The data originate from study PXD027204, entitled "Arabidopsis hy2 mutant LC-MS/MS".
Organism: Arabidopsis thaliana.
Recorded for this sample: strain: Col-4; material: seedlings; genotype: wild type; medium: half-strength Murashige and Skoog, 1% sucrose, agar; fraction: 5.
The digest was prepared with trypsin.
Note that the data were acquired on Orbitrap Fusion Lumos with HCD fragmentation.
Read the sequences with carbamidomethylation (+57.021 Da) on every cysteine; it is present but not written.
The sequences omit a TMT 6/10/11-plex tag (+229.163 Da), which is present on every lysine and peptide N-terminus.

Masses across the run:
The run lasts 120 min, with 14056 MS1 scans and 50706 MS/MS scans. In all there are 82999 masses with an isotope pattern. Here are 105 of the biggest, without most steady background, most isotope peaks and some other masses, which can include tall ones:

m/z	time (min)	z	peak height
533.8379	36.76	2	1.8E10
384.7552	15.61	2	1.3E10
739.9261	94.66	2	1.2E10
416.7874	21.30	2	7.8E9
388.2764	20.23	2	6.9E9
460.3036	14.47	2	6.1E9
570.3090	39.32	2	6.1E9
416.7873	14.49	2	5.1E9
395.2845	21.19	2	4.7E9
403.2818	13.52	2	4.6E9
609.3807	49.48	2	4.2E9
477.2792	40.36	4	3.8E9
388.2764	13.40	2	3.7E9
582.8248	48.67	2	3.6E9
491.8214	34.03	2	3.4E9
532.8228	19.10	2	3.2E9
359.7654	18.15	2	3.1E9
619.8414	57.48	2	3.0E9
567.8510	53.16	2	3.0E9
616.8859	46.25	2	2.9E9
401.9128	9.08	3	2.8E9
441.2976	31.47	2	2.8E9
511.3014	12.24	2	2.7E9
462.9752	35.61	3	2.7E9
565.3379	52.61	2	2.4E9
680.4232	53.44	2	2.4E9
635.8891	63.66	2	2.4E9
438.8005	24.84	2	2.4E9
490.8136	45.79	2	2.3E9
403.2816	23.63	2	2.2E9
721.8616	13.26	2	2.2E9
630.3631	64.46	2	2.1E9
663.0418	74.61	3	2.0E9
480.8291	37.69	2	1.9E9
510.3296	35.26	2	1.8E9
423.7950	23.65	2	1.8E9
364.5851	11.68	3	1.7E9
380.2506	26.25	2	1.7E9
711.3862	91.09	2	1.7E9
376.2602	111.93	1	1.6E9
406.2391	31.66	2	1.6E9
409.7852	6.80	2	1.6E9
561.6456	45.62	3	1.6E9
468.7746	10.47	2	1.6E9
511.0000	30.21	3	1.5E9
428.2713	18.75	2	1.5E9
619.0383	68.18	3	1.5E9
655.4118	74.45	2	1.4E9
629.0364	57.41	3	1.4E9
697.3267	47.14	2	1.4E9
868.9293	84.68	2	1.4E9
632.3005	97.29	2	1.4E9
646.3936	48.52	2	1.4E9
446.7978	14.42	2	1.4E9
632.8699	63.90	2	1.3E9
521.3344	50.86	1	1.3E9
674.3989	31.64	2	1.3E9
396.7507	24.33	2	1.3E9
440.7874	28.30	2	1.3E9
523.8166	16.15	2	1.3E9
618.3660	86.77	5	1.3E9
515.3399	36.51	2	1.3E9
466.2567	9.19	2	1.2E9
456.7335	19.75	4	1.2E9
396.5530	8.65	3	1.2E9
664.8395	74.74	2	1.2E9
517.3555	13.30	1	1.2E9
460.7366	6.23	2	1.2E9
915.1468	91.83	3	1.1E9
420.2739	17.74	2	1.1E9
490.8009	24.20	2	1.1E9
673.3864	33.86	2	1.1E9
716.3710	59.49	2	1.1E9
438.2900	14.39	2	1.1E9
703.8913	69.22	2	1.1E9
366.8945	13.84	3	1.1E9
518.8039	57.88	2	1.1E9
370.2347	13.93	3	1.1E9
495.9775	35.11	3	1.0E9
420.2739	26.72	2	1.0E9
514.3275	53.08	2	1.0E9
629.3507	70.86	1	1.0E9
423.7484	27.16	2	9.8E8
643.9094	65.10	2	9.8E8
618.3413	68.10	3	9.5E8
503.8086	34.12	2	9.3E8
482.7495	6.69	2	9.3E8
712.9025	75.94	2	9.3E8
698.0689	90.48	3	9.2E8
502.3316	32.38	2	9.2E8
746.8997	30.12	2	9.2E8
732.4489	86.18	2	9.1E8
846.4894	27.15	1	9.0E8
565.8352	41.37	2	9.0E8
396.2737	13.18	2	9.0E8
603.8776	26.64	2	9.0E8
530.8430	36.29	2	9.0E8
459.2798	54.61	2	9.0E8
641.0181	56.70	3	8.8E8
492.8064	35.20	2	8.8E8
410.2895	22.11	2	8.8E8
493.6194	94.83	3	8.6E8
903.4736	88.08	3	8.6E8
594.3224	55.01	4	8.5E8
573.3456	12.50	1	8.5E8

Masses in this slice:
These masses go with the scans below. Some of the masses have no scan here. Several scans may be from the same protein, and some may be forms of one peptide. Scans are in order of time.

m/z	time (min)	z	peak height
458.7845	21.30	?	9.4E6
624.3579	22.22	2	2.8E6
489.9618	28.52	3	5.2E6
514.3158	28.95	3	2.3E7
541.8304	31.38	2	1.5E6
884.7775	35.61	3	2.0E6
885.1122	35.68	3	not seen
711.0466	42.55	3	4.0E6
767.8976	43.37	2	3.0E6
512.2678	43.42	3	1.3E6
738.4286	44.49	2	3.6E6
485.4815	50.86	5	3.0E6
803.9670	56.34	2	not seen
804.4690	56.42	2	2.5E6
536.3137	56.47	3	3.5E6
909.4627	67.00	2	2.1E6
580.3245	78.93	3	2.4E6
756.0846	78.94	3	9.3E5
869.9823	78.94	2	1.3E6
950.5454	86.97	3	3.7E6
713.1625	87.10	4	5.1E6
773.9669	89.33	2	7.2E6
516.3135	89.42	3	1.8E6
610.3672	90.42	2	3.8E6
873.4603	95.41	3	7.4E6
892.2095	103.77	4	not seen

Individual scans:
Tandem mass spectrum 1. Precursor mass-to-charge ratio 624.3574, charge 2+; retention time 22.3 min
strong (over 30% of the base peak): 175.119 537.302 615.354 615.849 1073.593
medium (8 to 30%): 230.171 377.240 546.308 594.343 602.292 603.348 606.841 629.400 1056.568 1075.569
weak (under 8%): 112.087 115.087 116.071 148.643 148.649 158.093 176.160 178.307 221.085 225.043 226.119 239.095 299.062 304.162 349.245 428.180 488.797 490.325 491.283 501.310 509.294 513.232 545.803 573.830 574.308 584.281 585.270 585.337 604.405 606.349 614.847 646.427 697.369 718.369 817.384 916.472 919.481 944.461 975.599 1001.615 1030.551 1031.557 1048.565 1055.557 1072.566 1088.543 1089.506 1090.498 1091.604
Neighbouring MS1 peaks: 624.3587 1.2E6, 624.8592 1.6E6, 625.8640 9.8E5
Candidate: FIRPQSDR (prob. 0.70)
Peak assignments:
prec-17^2 615.849
prec-18^2 615.354
y1 175.119
b7 1073.593
b7^2 537.302
whole tag 230.171
b1 377.240
b3-17 629.400
y5 602.292
b7-17 1056.568
a1 349.245
b3 646.427
b2 490.325
y1-17 158.093
int(PQ) 226.119
immonium R-17 112.087
y5-18 584.281
int(PQSD) 428.180
y5-17 585.270

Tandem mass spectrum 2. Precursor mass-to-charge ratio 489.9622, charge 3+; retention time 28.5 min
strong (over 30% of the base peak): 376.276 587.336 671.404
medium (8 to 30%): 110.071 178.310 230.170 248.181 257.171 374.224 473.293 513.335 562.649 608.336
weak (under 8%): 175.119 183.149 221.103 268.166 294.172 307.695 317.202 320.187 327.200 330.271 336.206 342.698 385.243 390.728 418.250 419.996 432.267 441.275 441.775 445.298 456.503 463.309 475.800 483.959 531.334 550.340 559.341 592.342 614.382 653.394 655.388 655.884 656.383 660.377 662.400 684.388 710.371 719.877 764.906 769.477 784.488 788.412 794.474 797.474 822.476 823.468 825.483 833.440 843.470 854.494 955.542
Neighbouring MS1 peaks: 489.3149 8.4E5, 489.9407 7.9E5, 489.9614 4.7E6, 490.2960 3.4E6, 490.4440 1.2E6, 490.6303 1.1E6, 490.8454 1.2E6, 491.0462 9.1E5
Candidate: SGVNPIGTHK (prob. 0.99)
Peak assignments:
b4 587.336
y4 671.404
y1 376.276
whole tag 230.170
b3 473.293
y2 513.335
immonium H 110.071
y2^2 257.171
b2 374.224
y4-18 653.394
y3 614.382
a3 445.298
a4 559.341
y4^2 336.206
b7 854.494
y3^2 307.695
y5 784.488
y6^2 13C 441.775
b6 797.474
prec-18^3 483.959
y6^2 441.275
b1 317.202
b5 684.388
a6 769.477
y4-18^2 327.200
b8 955.542
y6-18^2 432.267
int(PIG) 268.166
Apparently also in the isolation window: STIEPCSSK [z=3] - b2 418.250, y2 463.309, b3 531.334, y3 550.340, b4 660.377, y4 710.371

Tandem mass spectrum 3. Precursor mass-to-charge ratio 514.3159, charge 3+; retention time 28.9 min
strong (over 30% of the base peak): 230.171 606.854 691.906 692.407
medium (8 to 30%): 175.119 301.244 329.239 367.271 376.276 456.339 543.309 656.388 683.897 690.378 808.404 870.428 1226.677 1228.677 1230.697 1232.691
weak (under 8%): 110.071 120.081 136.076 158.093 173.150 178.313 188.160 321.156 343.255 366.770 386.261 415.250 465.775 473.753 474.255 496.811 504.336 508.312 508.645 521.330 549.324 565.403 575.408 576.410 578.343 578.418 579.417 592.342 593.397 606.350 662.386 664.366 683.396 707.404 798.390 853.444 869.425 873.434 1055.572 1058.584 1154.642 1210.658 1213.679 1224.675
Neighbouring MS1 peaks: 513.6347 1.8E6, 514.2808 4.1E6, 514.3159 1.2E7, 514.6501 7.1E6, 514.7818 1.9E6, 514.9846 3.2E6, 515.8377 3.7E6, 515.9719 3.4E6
Candidate: VGYGSDKK (prob. 0.99)
Peak assignments:
whole tag 230.171
y7^2 606.854
y2^2 367.271
b6 808.404
b1 329.239
a1 301.244
y1 376.276
y5^2 496.811
y6^2 578.343
b4 606.350
prec-17^3 508.645
immonium Y 136.076
b2 386.261
b3 549.324
prec-18^3 508.312
a3 521.330

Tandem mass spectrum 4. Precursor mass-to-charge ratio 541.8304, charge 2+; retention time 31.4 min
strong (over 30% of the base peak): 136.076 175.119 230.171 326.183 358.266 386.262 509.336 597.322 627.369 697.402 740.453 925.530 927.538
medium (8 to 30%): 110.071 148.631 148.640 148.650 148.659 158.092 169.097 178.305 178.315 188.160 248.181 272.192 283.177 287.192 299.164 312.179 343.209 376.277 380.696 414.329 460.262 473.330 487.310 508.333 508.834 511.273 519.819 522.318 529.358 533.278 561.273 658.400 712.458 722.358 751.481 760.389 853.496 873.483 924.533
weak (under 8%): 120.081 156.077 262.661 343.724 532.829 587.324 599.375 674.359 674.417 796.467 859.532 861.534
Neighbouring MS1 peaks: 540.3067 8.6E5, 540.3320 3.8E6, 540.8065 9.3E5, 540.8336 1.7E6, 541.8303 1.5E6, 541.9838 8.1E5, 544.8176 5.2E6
Candidate: GVPGSLPAR (prob. 0.60)
Peak assignments:
whole tag 230.171
y7 697.402
y1 175.119
b2 386.262
y3-17 326.183
b5 627.369
b6 740.453
a2 358.266
b1 287.192
a6 712.458
y1-17 158.092
y3 343.209
y8 796.467
a5 599.375
prec-18^2 532.829

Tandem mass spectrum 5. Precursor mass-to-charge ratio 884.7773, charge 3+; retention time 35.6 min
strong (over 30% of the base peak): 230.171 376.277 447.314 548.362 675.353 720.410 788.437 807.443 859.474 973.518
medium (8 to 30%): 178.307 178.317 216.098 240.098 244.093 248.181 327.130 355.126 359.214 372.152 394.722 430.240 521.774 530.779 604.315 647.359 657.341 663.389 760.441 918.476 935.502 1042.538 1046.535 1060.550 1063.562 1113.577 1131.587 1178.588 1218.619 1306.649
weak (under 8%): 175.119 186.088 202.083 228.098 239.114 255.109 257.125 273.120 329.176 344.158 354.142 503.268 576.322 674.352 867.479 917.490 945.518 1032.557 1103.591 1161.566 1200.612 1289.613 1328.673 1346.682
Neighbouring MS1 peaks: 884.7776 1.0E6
Candidate: ESGTALANSASQQDQQSGDTAK (prob. 0.99)
Peak assignments:
b5 675.353
b6 788.437
y6 807.443
b7 859.474
y1 376.277
y5 720.410
y3 548.362
b8 973.518
y2 447.314
whole tag 230.171
b4 604.315
b9 1060.550
y9 1178.588
b10 1131.587
y7-17 918.476
y7 935.502
y8-17 1046.535
b11 1218.619
a6 760.441
int(SQ) 216.098
int(QD) 244.093
y8 1063.562
b9-18 1042.538
b10-18 1113.577
y10 1306.649
a5 647.359
y4 663.389
b1 359.214
int(QQD) 372.152
b5-18 657.341
b12 1346.682
int(ANS) 273.120
y10-17 1289.613
int(ANS-18) 255.109
b3 503.268
a8 945.518
a9 1032.557
int(NS) 202.083
int(SQQ) 344.158
b11-18 1200.612
b12-18 1328.673
y7-18 917.490
int(QQ) 257.125
y9-17 1161.566
a10 1103.591
int(AN) 186.088
a4 576.322

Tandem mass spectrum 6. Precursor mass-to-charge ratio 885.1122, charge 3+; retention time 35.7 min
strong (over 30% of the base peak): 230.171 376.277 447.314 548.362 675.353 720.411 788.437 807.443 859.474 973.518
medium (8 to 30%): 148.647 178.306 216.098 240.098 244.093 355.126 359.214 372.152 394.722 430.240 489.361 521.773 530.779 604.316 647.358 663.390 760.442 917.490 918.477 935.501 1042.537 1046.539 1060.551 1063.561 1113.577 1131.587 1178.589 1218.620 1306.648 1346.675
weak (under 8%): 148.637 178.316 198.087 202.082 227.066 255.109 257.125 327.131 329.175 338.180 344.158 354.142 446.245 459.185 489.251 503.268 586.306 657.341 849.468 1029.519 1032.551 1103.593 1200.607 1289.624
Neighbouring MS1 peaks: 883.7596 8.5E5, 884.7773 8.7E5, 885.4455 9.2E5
Candidate: ESGTALANSASQQDQQSGDTAK selected as M+1 (prob. 0.99)
Peak assignments:
b5 675.353
b6 788.437
y6 807.443
y3 548.362
b7 859.474
y1 376.277
y5 720.411
b8 973.518
y2 447.314
whole tag 230.171
b9 1060.551
y9 1178.589
b10 1131.587
b4 604.316
y7 935.501
y8-17 1046.539
y7-17 918.477
y4 663.390
y8 1063.561
int(SQ) 216.098
b11 1218.620
b1 359.214
a6 760.442
int(QQD) 372.152
int(QD) 244.093
b9-18 1042.537
a5 647.358
b10-18 1113.577
y10 1306.648
b12 1346.675
y7-18 917.490
b11-18 1200.607
y10-17 1289.624
int(SQQD) 459.185
b2 446.245
int(QQ) 257.125
b3 503.268
a10 1103.593
int(SQQ) 344.158
b5-18 657.341
a9 1032.551
int(NS) 202.082
int(SQ-18) 198.087
b4-18 586.306

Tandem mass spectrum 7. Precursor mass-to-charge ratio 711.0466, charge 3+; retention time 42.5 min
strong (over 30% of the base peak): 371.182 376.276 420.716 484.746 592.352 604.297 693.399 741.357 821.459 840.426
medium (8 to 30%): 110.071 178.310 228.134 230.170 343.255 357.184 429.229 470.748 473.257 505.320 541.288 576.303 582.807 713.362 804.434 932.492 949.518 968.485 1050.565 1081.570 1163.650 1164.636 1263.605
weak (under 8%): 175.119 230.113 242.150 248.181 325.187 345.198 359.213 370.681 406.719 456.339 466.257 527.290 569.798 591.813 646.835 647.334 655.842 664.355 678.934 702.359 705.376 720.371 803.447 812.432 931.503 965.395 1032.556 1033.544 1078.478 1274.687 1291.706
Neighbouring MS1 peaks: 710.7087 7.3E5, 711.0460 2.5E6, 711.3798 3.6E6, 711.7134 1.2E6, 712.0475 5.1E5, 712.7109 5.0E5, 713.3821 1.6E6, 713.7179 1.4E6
Candidate: ENMHVQLTQQTSEK (prob. 0.99)
Peak assignments:
b6^2 484.746
b4^2 371.182
y4 693.399
b4 741.357
b3 604.297
b5^2 420.716
y3 592.352
y5 821.459
b5 840.426
y1 376.276
y7 1050.565
b8-18^2 582.807
b7^2 541.288
whole tag 230.170
immonium H 110.071
y6 949.518
b6 968.485
y2 505.320
y8 1163.650
y5-17 804.434
y6-17 932.492
a4 713.362
b2 473.257
a3 576.303
b7 1081.570
int(VQ) 228.134
y5-18 803.447
b8^2 591.813
b9^2 655.842
a5 812.432
y9 1291.706
int(TQ) 230.113
y6-18^2 466.257
b9-17^2 647.334
y6-18 931.503
b9-18^2 646.835
prec-17^3 705.376
y7-17 1033.544
b1 359.213
y7-18 1032.556
y9-17 1274.687
int(QL) 242.150

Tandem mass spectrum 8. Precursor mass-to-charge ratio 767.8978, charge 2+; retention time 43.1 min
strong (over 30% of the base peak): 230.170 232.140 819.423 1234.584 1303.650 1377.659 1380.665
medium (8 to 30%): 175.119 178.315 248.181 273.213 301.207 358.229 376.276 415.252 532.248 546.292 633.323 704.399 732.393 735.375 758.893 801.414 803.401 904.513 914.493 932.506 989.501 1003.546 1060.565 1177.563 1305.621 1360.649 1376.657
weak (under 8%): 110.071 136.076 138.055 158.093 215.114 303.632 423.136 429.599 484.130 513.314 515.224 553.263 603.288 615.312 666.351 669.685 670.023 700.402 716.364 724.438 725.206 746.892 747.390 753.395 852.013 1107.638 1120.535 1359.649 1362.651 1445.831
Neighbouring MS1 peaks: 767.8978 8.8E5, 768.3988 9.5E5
Candidate: AGGMSVSLAGQDGR (prob. 0.99)
Peak assignments:
y2 232.140
whole tag 230.170
b12 1303.650
b7 819.423
y13 1234.584
b5 633.323
y10 989.501
prec-18^2 758.893
y1 175.119
b6 732.393
b9 1003.546
b4 546.292
b1 301.207
b8 932.506
a1 273.213
b3 415.252
y12 1177.563
b7-18 801.414
a6 704.399
y5 532.248
b2 358.229
a8 904.513
b8-18 914.493
b10 1060.565
y8 803.401
y1-17 158.093
y6 603.288
y2-17 215.114
y7 716.364
y5-17 515.224
b5-18 615.312
y11 1120.535

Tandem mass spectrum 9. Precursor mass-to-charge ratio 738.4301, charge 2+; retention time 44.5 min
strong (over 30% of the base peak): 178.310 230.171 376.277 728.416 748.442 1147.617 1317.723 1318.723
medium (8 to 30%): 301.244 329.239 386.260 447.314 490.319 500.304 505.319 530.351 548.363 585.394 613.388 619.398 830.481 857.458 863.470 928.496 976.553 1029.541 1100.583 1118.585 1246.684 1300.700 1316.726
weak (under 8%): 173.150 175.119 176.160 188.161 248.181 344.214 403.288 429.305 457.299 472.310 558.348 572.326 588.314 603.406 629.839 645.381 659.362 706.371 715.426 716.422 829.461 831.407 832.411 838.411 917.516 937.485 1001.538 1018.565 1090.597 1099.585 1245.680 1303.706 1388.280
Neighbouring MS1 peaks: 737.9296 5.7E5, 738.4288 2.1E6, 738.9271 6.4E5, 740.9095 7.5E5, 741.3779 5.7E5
Candidate: no confident match
Seems to contain ions of: GGLTSPEVEK [z=2] - b2 344.214, y1 376.277, b3 457.299, y2 505.319, b4 558.348, b5 645.381, y5 830.481, y6 917.516, y7 1018.565, b9 1099.585

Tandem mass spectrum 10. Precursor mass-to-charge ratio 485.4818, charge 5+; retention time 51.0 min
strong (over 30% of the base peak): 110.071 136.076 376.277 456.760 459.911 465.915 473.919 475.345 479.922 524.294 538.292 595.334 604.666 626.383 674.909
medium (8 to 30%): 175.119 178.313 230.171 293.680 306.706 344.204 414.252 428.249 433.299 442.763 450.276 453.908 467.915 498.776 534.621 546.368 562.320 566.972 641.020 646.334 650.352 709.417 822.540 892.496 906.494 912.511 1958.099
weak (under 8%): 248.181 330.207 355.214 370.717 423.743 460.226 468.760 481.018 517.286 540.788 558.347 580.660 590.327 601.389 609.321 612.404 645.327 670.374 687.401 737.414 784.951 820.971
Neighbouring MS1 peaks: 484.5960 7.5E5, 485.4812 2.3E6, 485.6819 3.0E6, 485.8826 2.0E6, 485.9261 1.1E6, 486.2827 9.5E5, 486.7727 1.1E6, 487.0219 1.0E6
Candidate: RAETPAGYPCIRPIHVK (prob. 0.99)
Peak assignments:
b7^2 456.760
y1 376.277
y2 475.345
y9^2 674.909
immonium Y 136.076
immonium H 110.071
b14^3 604.666
b8^2 538.292
y8^2 626.383
whole tag 230.171
b6^2 428.249
b15^3 650.352
b7 912.511
y9^3 450.276
b13^3 566.972
b4^2 344.204
b12^3 534.621
y7^2 546.368
y3^2 306.706
y5 822.540
b14^2 906.494
b3^2 293.680
int(PCIRPI) 737.414
y3 612.404
b4-17 670.374
y11^2 784.951
b4 687.401

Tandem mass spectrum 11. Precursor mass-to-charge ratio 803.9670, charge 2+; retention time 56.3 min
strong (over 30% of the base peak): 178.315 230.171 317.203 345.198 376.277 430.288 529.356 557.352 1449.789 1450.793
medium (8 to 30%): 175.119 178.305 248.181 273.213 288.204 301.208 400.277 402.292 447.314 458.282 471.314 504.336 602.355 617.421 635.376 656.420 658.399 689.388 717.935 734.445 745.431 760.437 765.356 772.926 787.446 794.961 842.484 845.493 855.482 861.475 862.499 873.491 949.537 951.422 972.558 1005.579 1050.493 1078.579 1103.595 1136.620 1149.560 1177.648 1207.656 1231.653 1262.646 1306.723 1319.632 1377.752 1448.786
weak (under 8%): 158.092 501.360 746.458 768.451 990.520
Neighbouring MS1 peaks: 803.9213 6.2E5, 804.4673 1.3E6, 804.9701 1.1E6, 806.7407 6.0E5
Candidate: SIVESQVMQK (prob. 0.99)
Peak assignments:
whole tag 230.171
y1 376.277
b2 430.288
b3 529.356
b1 317.203
b4 658.399
y3 635.376
y6 949.537
b7 972.558
y2 504.336
b6 873.491
y4 734.445
y8 1177.648
prec-18^2 794.961
y7 1078.579
b8 1103.595
a2 402.292
b9 1231.653
y5 862.499
b6-18 855.482
b5 745.431
a6 845.493
a3 501.360
Apparently also in the isolation window: DIVVGETCSELR [z=2] - y1 175.119, y2 288.204, b2 458.282, b3 557.352, b4 656.420, y6 765.356, b6 842.484, y8 951.422, y9 1050.493, y10 1149.560, y11 1262.646, b10 1319.632

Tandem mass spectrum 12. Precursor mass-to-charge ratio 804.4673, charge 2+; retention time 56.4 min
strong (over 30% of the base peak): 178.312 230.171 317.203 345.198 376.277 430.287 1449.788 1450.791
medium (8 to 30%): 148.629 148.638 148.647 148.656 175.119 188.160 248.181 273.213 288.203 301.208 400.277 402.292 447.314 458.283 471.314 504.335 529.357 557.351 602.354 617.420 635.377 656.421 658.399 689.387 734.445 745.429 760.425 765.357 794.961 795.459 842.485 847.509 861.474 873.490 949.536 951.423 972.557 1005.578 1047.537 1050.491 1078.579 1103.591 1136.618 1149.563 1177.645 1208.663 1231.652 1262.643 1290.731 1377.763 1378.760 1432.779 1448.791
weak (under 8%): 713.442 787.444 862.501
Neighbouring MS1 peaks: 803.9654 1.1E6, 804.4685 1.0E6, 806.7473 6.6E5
Candidate: SIVESQVMQK selected as M+1 (prob. 0.99)
Peak assignments:
whole tag 230.171
b2 430.287
y1 376.277
b1 317.203
prec-17^2 795.459
y3 635.377
b4 658.399
y6 949.536
b3 529.357
b6 873.490
y2 504.335
b7 972.557
y7 1078.579
prec-18^2 794.961
y8 1177.645
b5 745.429
y4 734.445
b9 1231.652
y9 1290.731
b8 1103.591
a2 402.292
y5 862.501

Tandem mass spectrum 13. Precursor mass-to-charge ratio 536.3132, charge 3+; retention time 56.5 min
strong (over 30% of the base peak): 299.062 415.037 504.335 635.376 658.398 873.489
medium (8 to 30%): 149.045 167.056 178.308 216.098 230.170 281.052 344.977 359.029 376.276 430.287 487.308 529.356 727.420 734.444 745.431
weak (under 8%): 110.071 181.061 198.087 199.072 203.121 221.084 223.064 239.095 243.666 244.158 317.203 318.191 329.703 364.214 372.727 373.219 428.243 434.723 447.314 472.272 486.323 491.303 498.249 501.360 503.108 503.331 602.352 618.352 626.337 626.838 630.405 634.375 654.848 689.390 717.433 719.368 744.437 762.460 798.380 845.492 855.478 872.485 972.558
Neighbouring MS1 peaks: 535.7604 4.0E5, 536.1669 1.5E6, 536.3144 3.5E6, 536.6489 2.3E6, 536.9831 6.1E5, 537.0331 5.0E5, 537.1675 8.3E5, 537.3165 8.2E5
Same neutral mass as scan 11, in a different charge state and at about the same time. Shared peaks include scan 11's b4, b5, b6, b7, y1, y2, y3 and y4.
Candidate: SIVESQVMQK (prob. 0.99)
Peak assignments:
y3 635.376
y2 504.335
b6 873.489
b4 658.398
y1 376.276
b3 529.356
b2 430.287
y4 734.444
y2-17 487.308
b5 745.431
whole tag 230.170
b5-18 727.420
int(SQ) 216.098
b7 972.558
b6-18 855.478
a6 845.492
y3^2 318.191
int(SQ-18) 198.087
y2-18 486.323
b1 317.203
a4 630.405
y2-17^2 244.158
y3-17 618.352
a5 717.433
a3 501.360

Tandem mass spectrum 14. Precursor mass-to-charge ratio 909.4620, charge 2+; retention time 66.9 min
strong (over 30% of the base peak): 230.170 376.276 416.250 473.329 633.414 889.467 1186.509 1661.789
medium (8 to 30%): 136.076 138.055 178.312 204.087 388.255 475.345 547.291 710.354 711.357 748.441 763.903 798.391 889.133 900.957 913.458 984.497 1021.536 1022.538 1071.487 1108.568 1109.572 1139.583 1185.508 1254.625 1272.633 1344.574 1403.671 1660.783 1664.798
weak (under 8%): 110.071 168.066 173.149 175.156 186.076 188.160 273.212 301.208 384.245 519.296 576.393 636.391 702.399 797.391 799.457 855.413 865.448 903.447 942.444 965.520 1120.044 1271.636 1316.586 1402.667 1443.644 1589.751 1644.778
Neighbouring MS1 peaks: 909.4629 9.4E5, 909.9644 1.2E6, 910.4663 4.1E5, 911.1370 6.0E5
Candidate: WMYSGSEDGTVK (prob. 0.99)
Peak assignments:
whole tag 230.170
y1 376.276
y4 633.414
b1 416.250
b2 547.291
prec-17^2 900.957
b8 1185.508
immonium Y 136.076
y2 475.345
a1 388.255
y9 1108.568
b3 710.354
y8 13C 1022.538
y8 1021.536
y5 748.441
y10 1271.636
b4 797.391
y11 1402.667
y3 576.393
a2 519.296

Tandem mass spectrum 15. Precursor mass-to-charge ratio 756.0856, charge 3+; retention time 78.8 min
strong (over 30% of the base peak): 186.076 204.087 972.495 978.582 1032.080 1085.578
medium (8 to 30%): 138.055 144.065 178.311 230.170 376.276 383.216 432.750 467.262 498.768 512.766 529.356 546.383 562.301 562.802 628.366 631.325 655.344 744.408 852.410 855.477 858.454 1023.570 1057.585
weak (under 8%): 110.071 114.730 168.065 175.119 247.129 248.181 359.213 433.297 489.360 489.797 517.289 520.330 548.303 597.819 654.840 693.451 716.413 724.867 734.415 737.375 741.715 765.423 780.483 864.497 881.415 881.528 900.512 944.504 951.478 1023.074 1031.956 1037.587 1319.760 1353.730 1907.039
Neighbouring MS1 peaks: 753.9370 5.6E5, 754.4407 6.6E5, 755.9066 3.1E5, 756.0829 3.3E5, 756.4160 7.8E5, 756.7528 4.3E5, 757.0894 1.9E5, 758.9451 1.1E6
Candidate: EGTNINNIPTSFGLK and O-linked sugar of composition HexNAc1 (+203.079 Da), position not fixed by the fragments (prob. 0.90)
Peak assignments:
Y0^2 1032.080
y7 978.582
HexNAc oxonium 204.087
b7 972.495
HexNAc-H2O oxonium 186.076
b8 1085.578
whole tag 230.170
y1 376.276
HexNAc fragment oxonium 144.065
HexNAc fragment oxonium 138.055
b4 631.325
y3 546.383
b6 858.454
y3-17 529.356
b5 744.408
a8 1057.585
y6 881.528
b1 359.213
y12-17^2 765.423
y6-17 864.497
y5 780.483
y4 693.451
y2 489.360
HexNAc-2H2O oxonium 168.065
a5 716.413
y7^2 489.797
y10 1319.760
a7 944.504

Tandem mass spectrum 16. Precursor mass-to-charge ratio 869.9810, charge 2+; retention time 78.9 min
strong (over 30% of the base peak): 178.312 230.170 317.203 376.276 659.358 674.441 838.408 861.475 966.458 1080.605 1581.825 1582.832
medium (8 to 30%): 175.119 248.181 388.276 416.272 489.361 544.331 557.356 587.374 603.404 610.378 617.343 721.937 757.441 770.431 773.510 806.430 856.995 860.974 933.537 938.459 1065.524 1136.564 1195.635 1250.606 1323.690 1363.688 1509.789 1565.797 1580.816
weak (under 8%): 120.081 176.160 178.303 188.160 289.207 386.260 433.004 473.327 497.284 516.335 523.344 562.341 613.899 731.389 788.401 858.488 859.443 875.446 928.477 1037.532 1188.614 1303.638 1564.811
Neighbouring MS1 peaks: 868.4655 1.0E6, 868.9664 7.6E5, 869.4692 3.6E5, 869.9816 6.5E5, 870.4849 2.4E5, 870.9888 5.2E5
Candidate: SVQDFCVANLK (prob. 0.99)
Peak assignments:
whole tag 230.170
b4 659.358
y1 376.276
prec-17^2 861.475
b6 966.458
b1 317.203
y4 674.441
y7 1080.605
y3 603.404
b7 1065.524
b9 1250.606
y8 1195.635
b8 1136.564
b2 416.272
y2 489.361
b5 806.430
a2 388.276
b3 544.331
y6 933.537
a6 938.459
y9 1323.690
b10 1363.688
prec-18^2 860.974
y5 773.510
a7 1037.532
a1 289.207
immonium F 120.081
a3 516.335

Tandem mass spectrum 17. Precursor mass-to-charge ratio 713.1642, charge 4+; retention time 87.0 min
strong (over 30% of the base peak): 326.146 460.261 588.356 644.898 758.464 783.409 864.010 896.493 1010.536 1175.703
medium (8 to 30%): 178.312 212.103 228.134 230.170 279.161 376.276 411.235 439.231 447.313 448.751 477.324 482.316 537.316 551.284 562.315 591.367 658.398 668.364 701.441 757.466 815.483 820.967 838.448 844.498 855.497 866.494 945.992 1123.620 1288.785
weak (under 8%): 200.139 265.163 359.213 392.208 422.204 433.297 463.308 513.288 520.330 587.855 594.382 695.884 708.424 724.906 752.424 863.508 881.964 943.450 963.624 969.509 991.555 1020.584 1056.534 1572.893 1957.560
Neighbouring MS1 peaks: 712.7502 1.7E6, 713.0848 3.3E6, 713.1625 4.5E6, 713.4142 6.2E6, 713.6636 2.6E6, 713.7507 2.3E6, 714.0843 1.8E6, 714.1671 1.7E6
Candidate: ETPPELNLPNNILPDKETK (prob. 0.99)
Peak assignments:
y6^2 588.356
y11^2 864.010
b5 783.409
b7 1010.536
y7^2 644.898
y6 1175.703
int(PNN) 326.146
b2 460.261
b6 896.493
y9^2 758.464
y4^2 482.316
b8 1123.620
y1 376.276
y11-17^2 855.497
whole tag 230.170
int(NLPN) 439.231
y10^2 815.483
int(LN) 228.134
y8^2 701.441
int(PN) 212.103
int(PPELN) 551.284
y2 477.324
y7 1288.785
y4 963.624
b1 359.213
int(LN-28) 200.139

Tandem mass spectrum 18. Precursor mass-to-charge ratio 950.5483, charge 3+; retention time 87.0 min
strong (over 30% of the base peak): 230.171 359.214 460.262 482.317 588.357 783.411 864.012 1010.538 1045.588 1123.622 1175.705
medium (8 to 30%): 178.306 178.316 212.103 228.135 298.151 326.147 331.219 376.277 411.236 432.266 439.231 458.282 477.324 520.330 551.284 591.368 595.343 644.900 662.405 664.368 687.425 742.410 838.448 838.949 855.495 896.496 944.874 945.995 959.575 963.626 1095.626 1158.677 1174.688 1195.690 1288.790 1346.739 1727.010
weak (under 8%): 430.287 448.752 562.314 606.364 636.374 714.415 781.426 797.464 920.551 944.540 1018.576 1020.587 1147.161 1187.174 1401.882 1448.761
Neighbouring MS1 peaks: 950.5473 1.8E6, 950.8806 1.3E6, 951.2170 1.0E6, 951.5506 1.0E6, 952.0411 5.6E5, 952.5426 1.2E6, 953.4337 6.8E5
Same neutral mass as scan 17, in a different charge state and at about the same time. Recurring here: scan 17's y2, y4, y4^2, y6, y6^2, y7, y7^2 and y11^2.
Candidate: ETPPELNLPNNILPDKETK (prob. 0.99)
Peak assignments:
y6 1175.705
b8 1123.622
b7 1010.538
b5 783.411
whole tag 230.171
b2 460.262
y6^2 588.357
b1 359.214
y4^2 482.317
y11^2 864.012
y7 1288.790
y11-17^2 855.495
y1 376.277
int(PNN) 326.147
b6 896.496
y4 963.626
int(NLPN) 439.231
y11 1727.010
y7^2 644.900
prec-17^3 944.874
y17^2 1195.690
a8 1095.626
int(LN) 228.135
y2 477.324
y6-17 1158.677
int(PN) 212.103
int(PPELN) 551.284
a2 432.266
a1 331.219
int(PPELNL) 664.368
y17^3 797.464
b11 1448.761
y8 1401.882
y12^2 920.551
y3 606.364
y16^2 1147.161
prec-18^3 944.540

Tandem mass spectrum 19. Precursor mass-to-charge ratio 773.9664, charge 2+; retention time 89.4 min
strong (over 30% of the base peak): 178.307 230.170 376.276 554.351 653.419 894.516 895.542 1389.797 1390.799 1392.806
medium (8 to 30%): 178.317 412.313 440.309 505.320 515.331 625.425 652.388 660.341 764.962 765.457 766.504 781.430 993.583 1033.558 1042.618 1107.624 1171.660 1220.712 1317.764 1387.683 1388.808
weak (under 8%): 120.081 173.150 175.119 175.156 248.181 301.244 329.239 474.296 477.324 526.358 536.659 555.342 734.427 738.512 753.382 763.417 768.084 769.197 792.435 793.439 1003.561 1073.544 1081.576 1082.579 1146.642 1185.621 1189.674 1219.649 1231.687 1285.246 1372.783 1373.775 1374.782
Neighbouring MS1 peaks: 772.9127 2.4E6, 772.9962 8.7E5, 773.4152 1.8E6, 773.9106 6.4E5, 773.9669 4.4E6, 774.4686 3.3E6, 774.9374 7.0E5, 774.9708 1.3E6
Candidate: PLNVIEFEK (prob. 0.99)
Peak assignments:
whole tag 230.170
b3 554.351
y1 376.276
b4 653.419
y5 894.516
b6 895.542
y3 652.388
y4 781.430
b5 766.504
prec-17^2 765.457
y7 1107.624
b2 440.309
a2 412.313
a4 625.425
b7 1042.618
b8 1171.660
y2 505.320
y6 993.583
prec-18^2 764.962
y8 1220.712
immonium F 120.081
y4-18 763.417
a3 526.358
a5 738.512

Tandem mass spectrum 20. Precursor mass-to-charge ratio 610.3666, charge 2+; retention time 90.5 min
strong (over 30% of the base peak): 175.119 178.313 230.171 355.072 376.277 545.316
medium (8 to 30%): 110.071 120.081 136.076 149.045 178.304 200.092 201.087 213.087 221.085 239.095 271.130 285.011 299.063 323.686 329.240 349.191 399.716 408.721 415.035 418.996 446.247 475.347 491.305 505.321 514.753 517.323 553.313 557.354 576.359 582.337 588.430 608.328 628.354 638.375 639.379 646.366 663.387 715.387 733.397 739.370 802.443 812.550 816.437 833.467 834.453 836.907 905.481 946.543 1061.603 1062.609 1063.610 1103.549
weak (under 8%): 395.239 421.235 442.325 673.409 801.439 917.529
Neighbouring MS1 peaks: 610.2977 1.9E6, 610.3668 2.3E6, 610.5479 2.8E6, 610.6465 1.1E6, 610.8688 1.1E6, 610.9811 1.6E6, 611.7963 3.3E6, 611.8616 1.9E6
Candidate: VLDFELVR (prob. 0.70)
Peak assignments:
whole tag 230.171
y1 175.119
y5-17 646.366
y7^2 446.247
b5 833.467
y5-17^2 323.686
b3 557.354
y5 663.387
immonium F 120.081
b6 946.543
b1 329.240
b2 442.325

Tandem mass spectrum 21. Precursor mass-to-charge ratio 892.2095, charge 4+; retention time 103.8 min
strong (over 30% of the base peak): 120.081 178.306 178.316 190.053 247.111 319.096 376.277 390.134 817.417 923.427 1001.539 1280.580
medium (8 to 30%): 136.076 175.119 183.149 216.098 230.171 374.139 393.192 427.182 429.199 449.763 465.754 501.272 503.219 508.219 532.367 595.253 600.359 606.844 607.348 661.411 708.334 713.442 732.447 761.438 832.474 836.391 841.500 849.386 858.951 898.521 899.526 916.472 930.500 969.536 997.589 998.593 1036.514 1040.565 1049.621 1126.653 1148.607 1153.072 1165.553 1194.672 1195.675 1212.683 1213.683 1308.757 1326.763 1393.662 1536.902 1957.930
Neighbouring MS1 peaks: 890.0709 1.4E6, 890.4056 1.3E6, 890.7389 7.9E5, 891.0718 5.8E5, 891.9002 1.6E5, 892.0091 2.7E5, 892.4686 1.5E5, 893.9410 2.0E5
Candidate: LTDEEIAFISQSATNYSNLAQAHAAENAK (prob. 0.90)
Peak assignments:
b7 1001.539
b5 817.417
immonium F 120.081
y1 376.277
b8 1148.607
whole tag 230.171
b6 930.500
y7 969.536
y5 761.438
y6 832.474
y8 1040.565
y14^2 858.951
y20^2 1153.072
immonium Y 136.076

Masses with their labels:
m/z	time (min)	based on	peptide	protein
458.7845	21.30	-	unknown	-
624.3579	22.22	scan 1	FIRPQSDR (uncertain)	RPL32B (or a close relative), if the peptide is right
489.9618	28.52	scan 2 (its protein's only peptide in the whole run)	SGVNPIGTHK	MFB13.23 (rests on one peptide)
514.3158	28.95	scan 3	VGYGSDKK	RPL32B (or a close relative)
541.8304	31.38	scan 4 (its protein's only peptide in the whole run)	GVPGSLPAR (uncertain)	PCO3, if the peptide is right (rests on one peptide)
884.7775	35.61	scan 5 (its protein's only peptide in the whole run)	ESGTALANSASQQDQQSGDTAK	hypothetical protein (A0A7G2FJ09) (rests on one peptide)
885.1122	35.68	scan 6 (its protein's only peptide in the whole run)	ESGTALANSASQQDQQSGDTAK selected as M+1	hypothetical protein (A0A7G2FJ09) (rests on one peptide)
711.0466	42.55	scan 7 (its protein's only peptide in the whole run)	ENMHVQLTQQTSEK	GAUT4 (rests on one peptide)
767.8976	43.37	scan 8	AGGMSVSLAGQDGR	AHL4
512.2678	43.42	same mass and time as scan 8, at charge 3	AGGMSVSLAGQDGR	AHL4
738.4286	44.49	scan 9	unknown	-
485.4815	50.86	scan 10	RAETPAGYPCIRPIHVK	GLP1
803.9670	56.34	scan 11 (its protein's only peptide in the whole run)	SIVESQVMQK	SNX2B (rests on one peptide)
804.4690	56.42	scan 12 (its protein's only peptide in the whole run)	SIVESQVMQK selected as M+1	SNX2B (rests on one peptide)
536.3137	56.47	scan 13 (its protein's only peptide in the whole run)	SIVESQVMQK	SNX2B (rests on one peptide)
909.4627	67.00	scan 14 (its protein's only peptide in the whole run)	WMYSGSEDGTVK	LST8-1 (rests on one peptide)
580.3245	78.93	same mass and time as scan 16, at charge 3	SVQDFCVANLK	GLP1
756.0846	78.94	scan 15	EGTNINNIPTSFGLK + O-linked sugar of composition HexNAc1 (+203.079 Da) (site open)	AHL4
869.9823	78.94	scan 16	SVQDFCVANLK	GLP1
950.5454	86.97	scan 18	ETPPELNLPNNILPDKETK	GAMMACA1
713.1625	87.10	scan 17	ETPPELNLPNNILPDKETK	GAMMACA1
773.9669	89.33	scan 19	PLNVIEFEK	GAMMACA1
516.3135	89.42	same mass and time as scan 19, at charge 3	PLNVIEFEK	GAMMACA1
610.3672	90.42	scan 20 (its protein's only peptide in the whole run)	VLDFELVR (uncertain)	EIF(ISO)4G2, if the peptide is right (rests on one peptide)
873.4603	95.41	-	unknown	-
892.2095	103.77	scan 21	LTDEEIAFISQSATNYSNLAQAHAAENAK	GAMMACA1

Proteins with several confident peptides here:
- Scans 8 and 15: 2 peptides of AT-hook motif nuclear-localized protein 4 (AHL4, Q9FHM5). These scans cover residues 5-19 and 257-270 of its 419 residues.
- Scans 10 and 16: 2 peptides of Germin-like protein subfamily 3 member 1 (GLP1, P94040). These scans cover residues 18-45 of its 208 residues.
- Scans 17, 18, 19 and 21: 3 peptides of Gamma carbonic anhydrase 1, mitochondrial (GAMMACA1, Q9FWR5). These scans cover residues 192-229 and 251-269 of its 275 residues.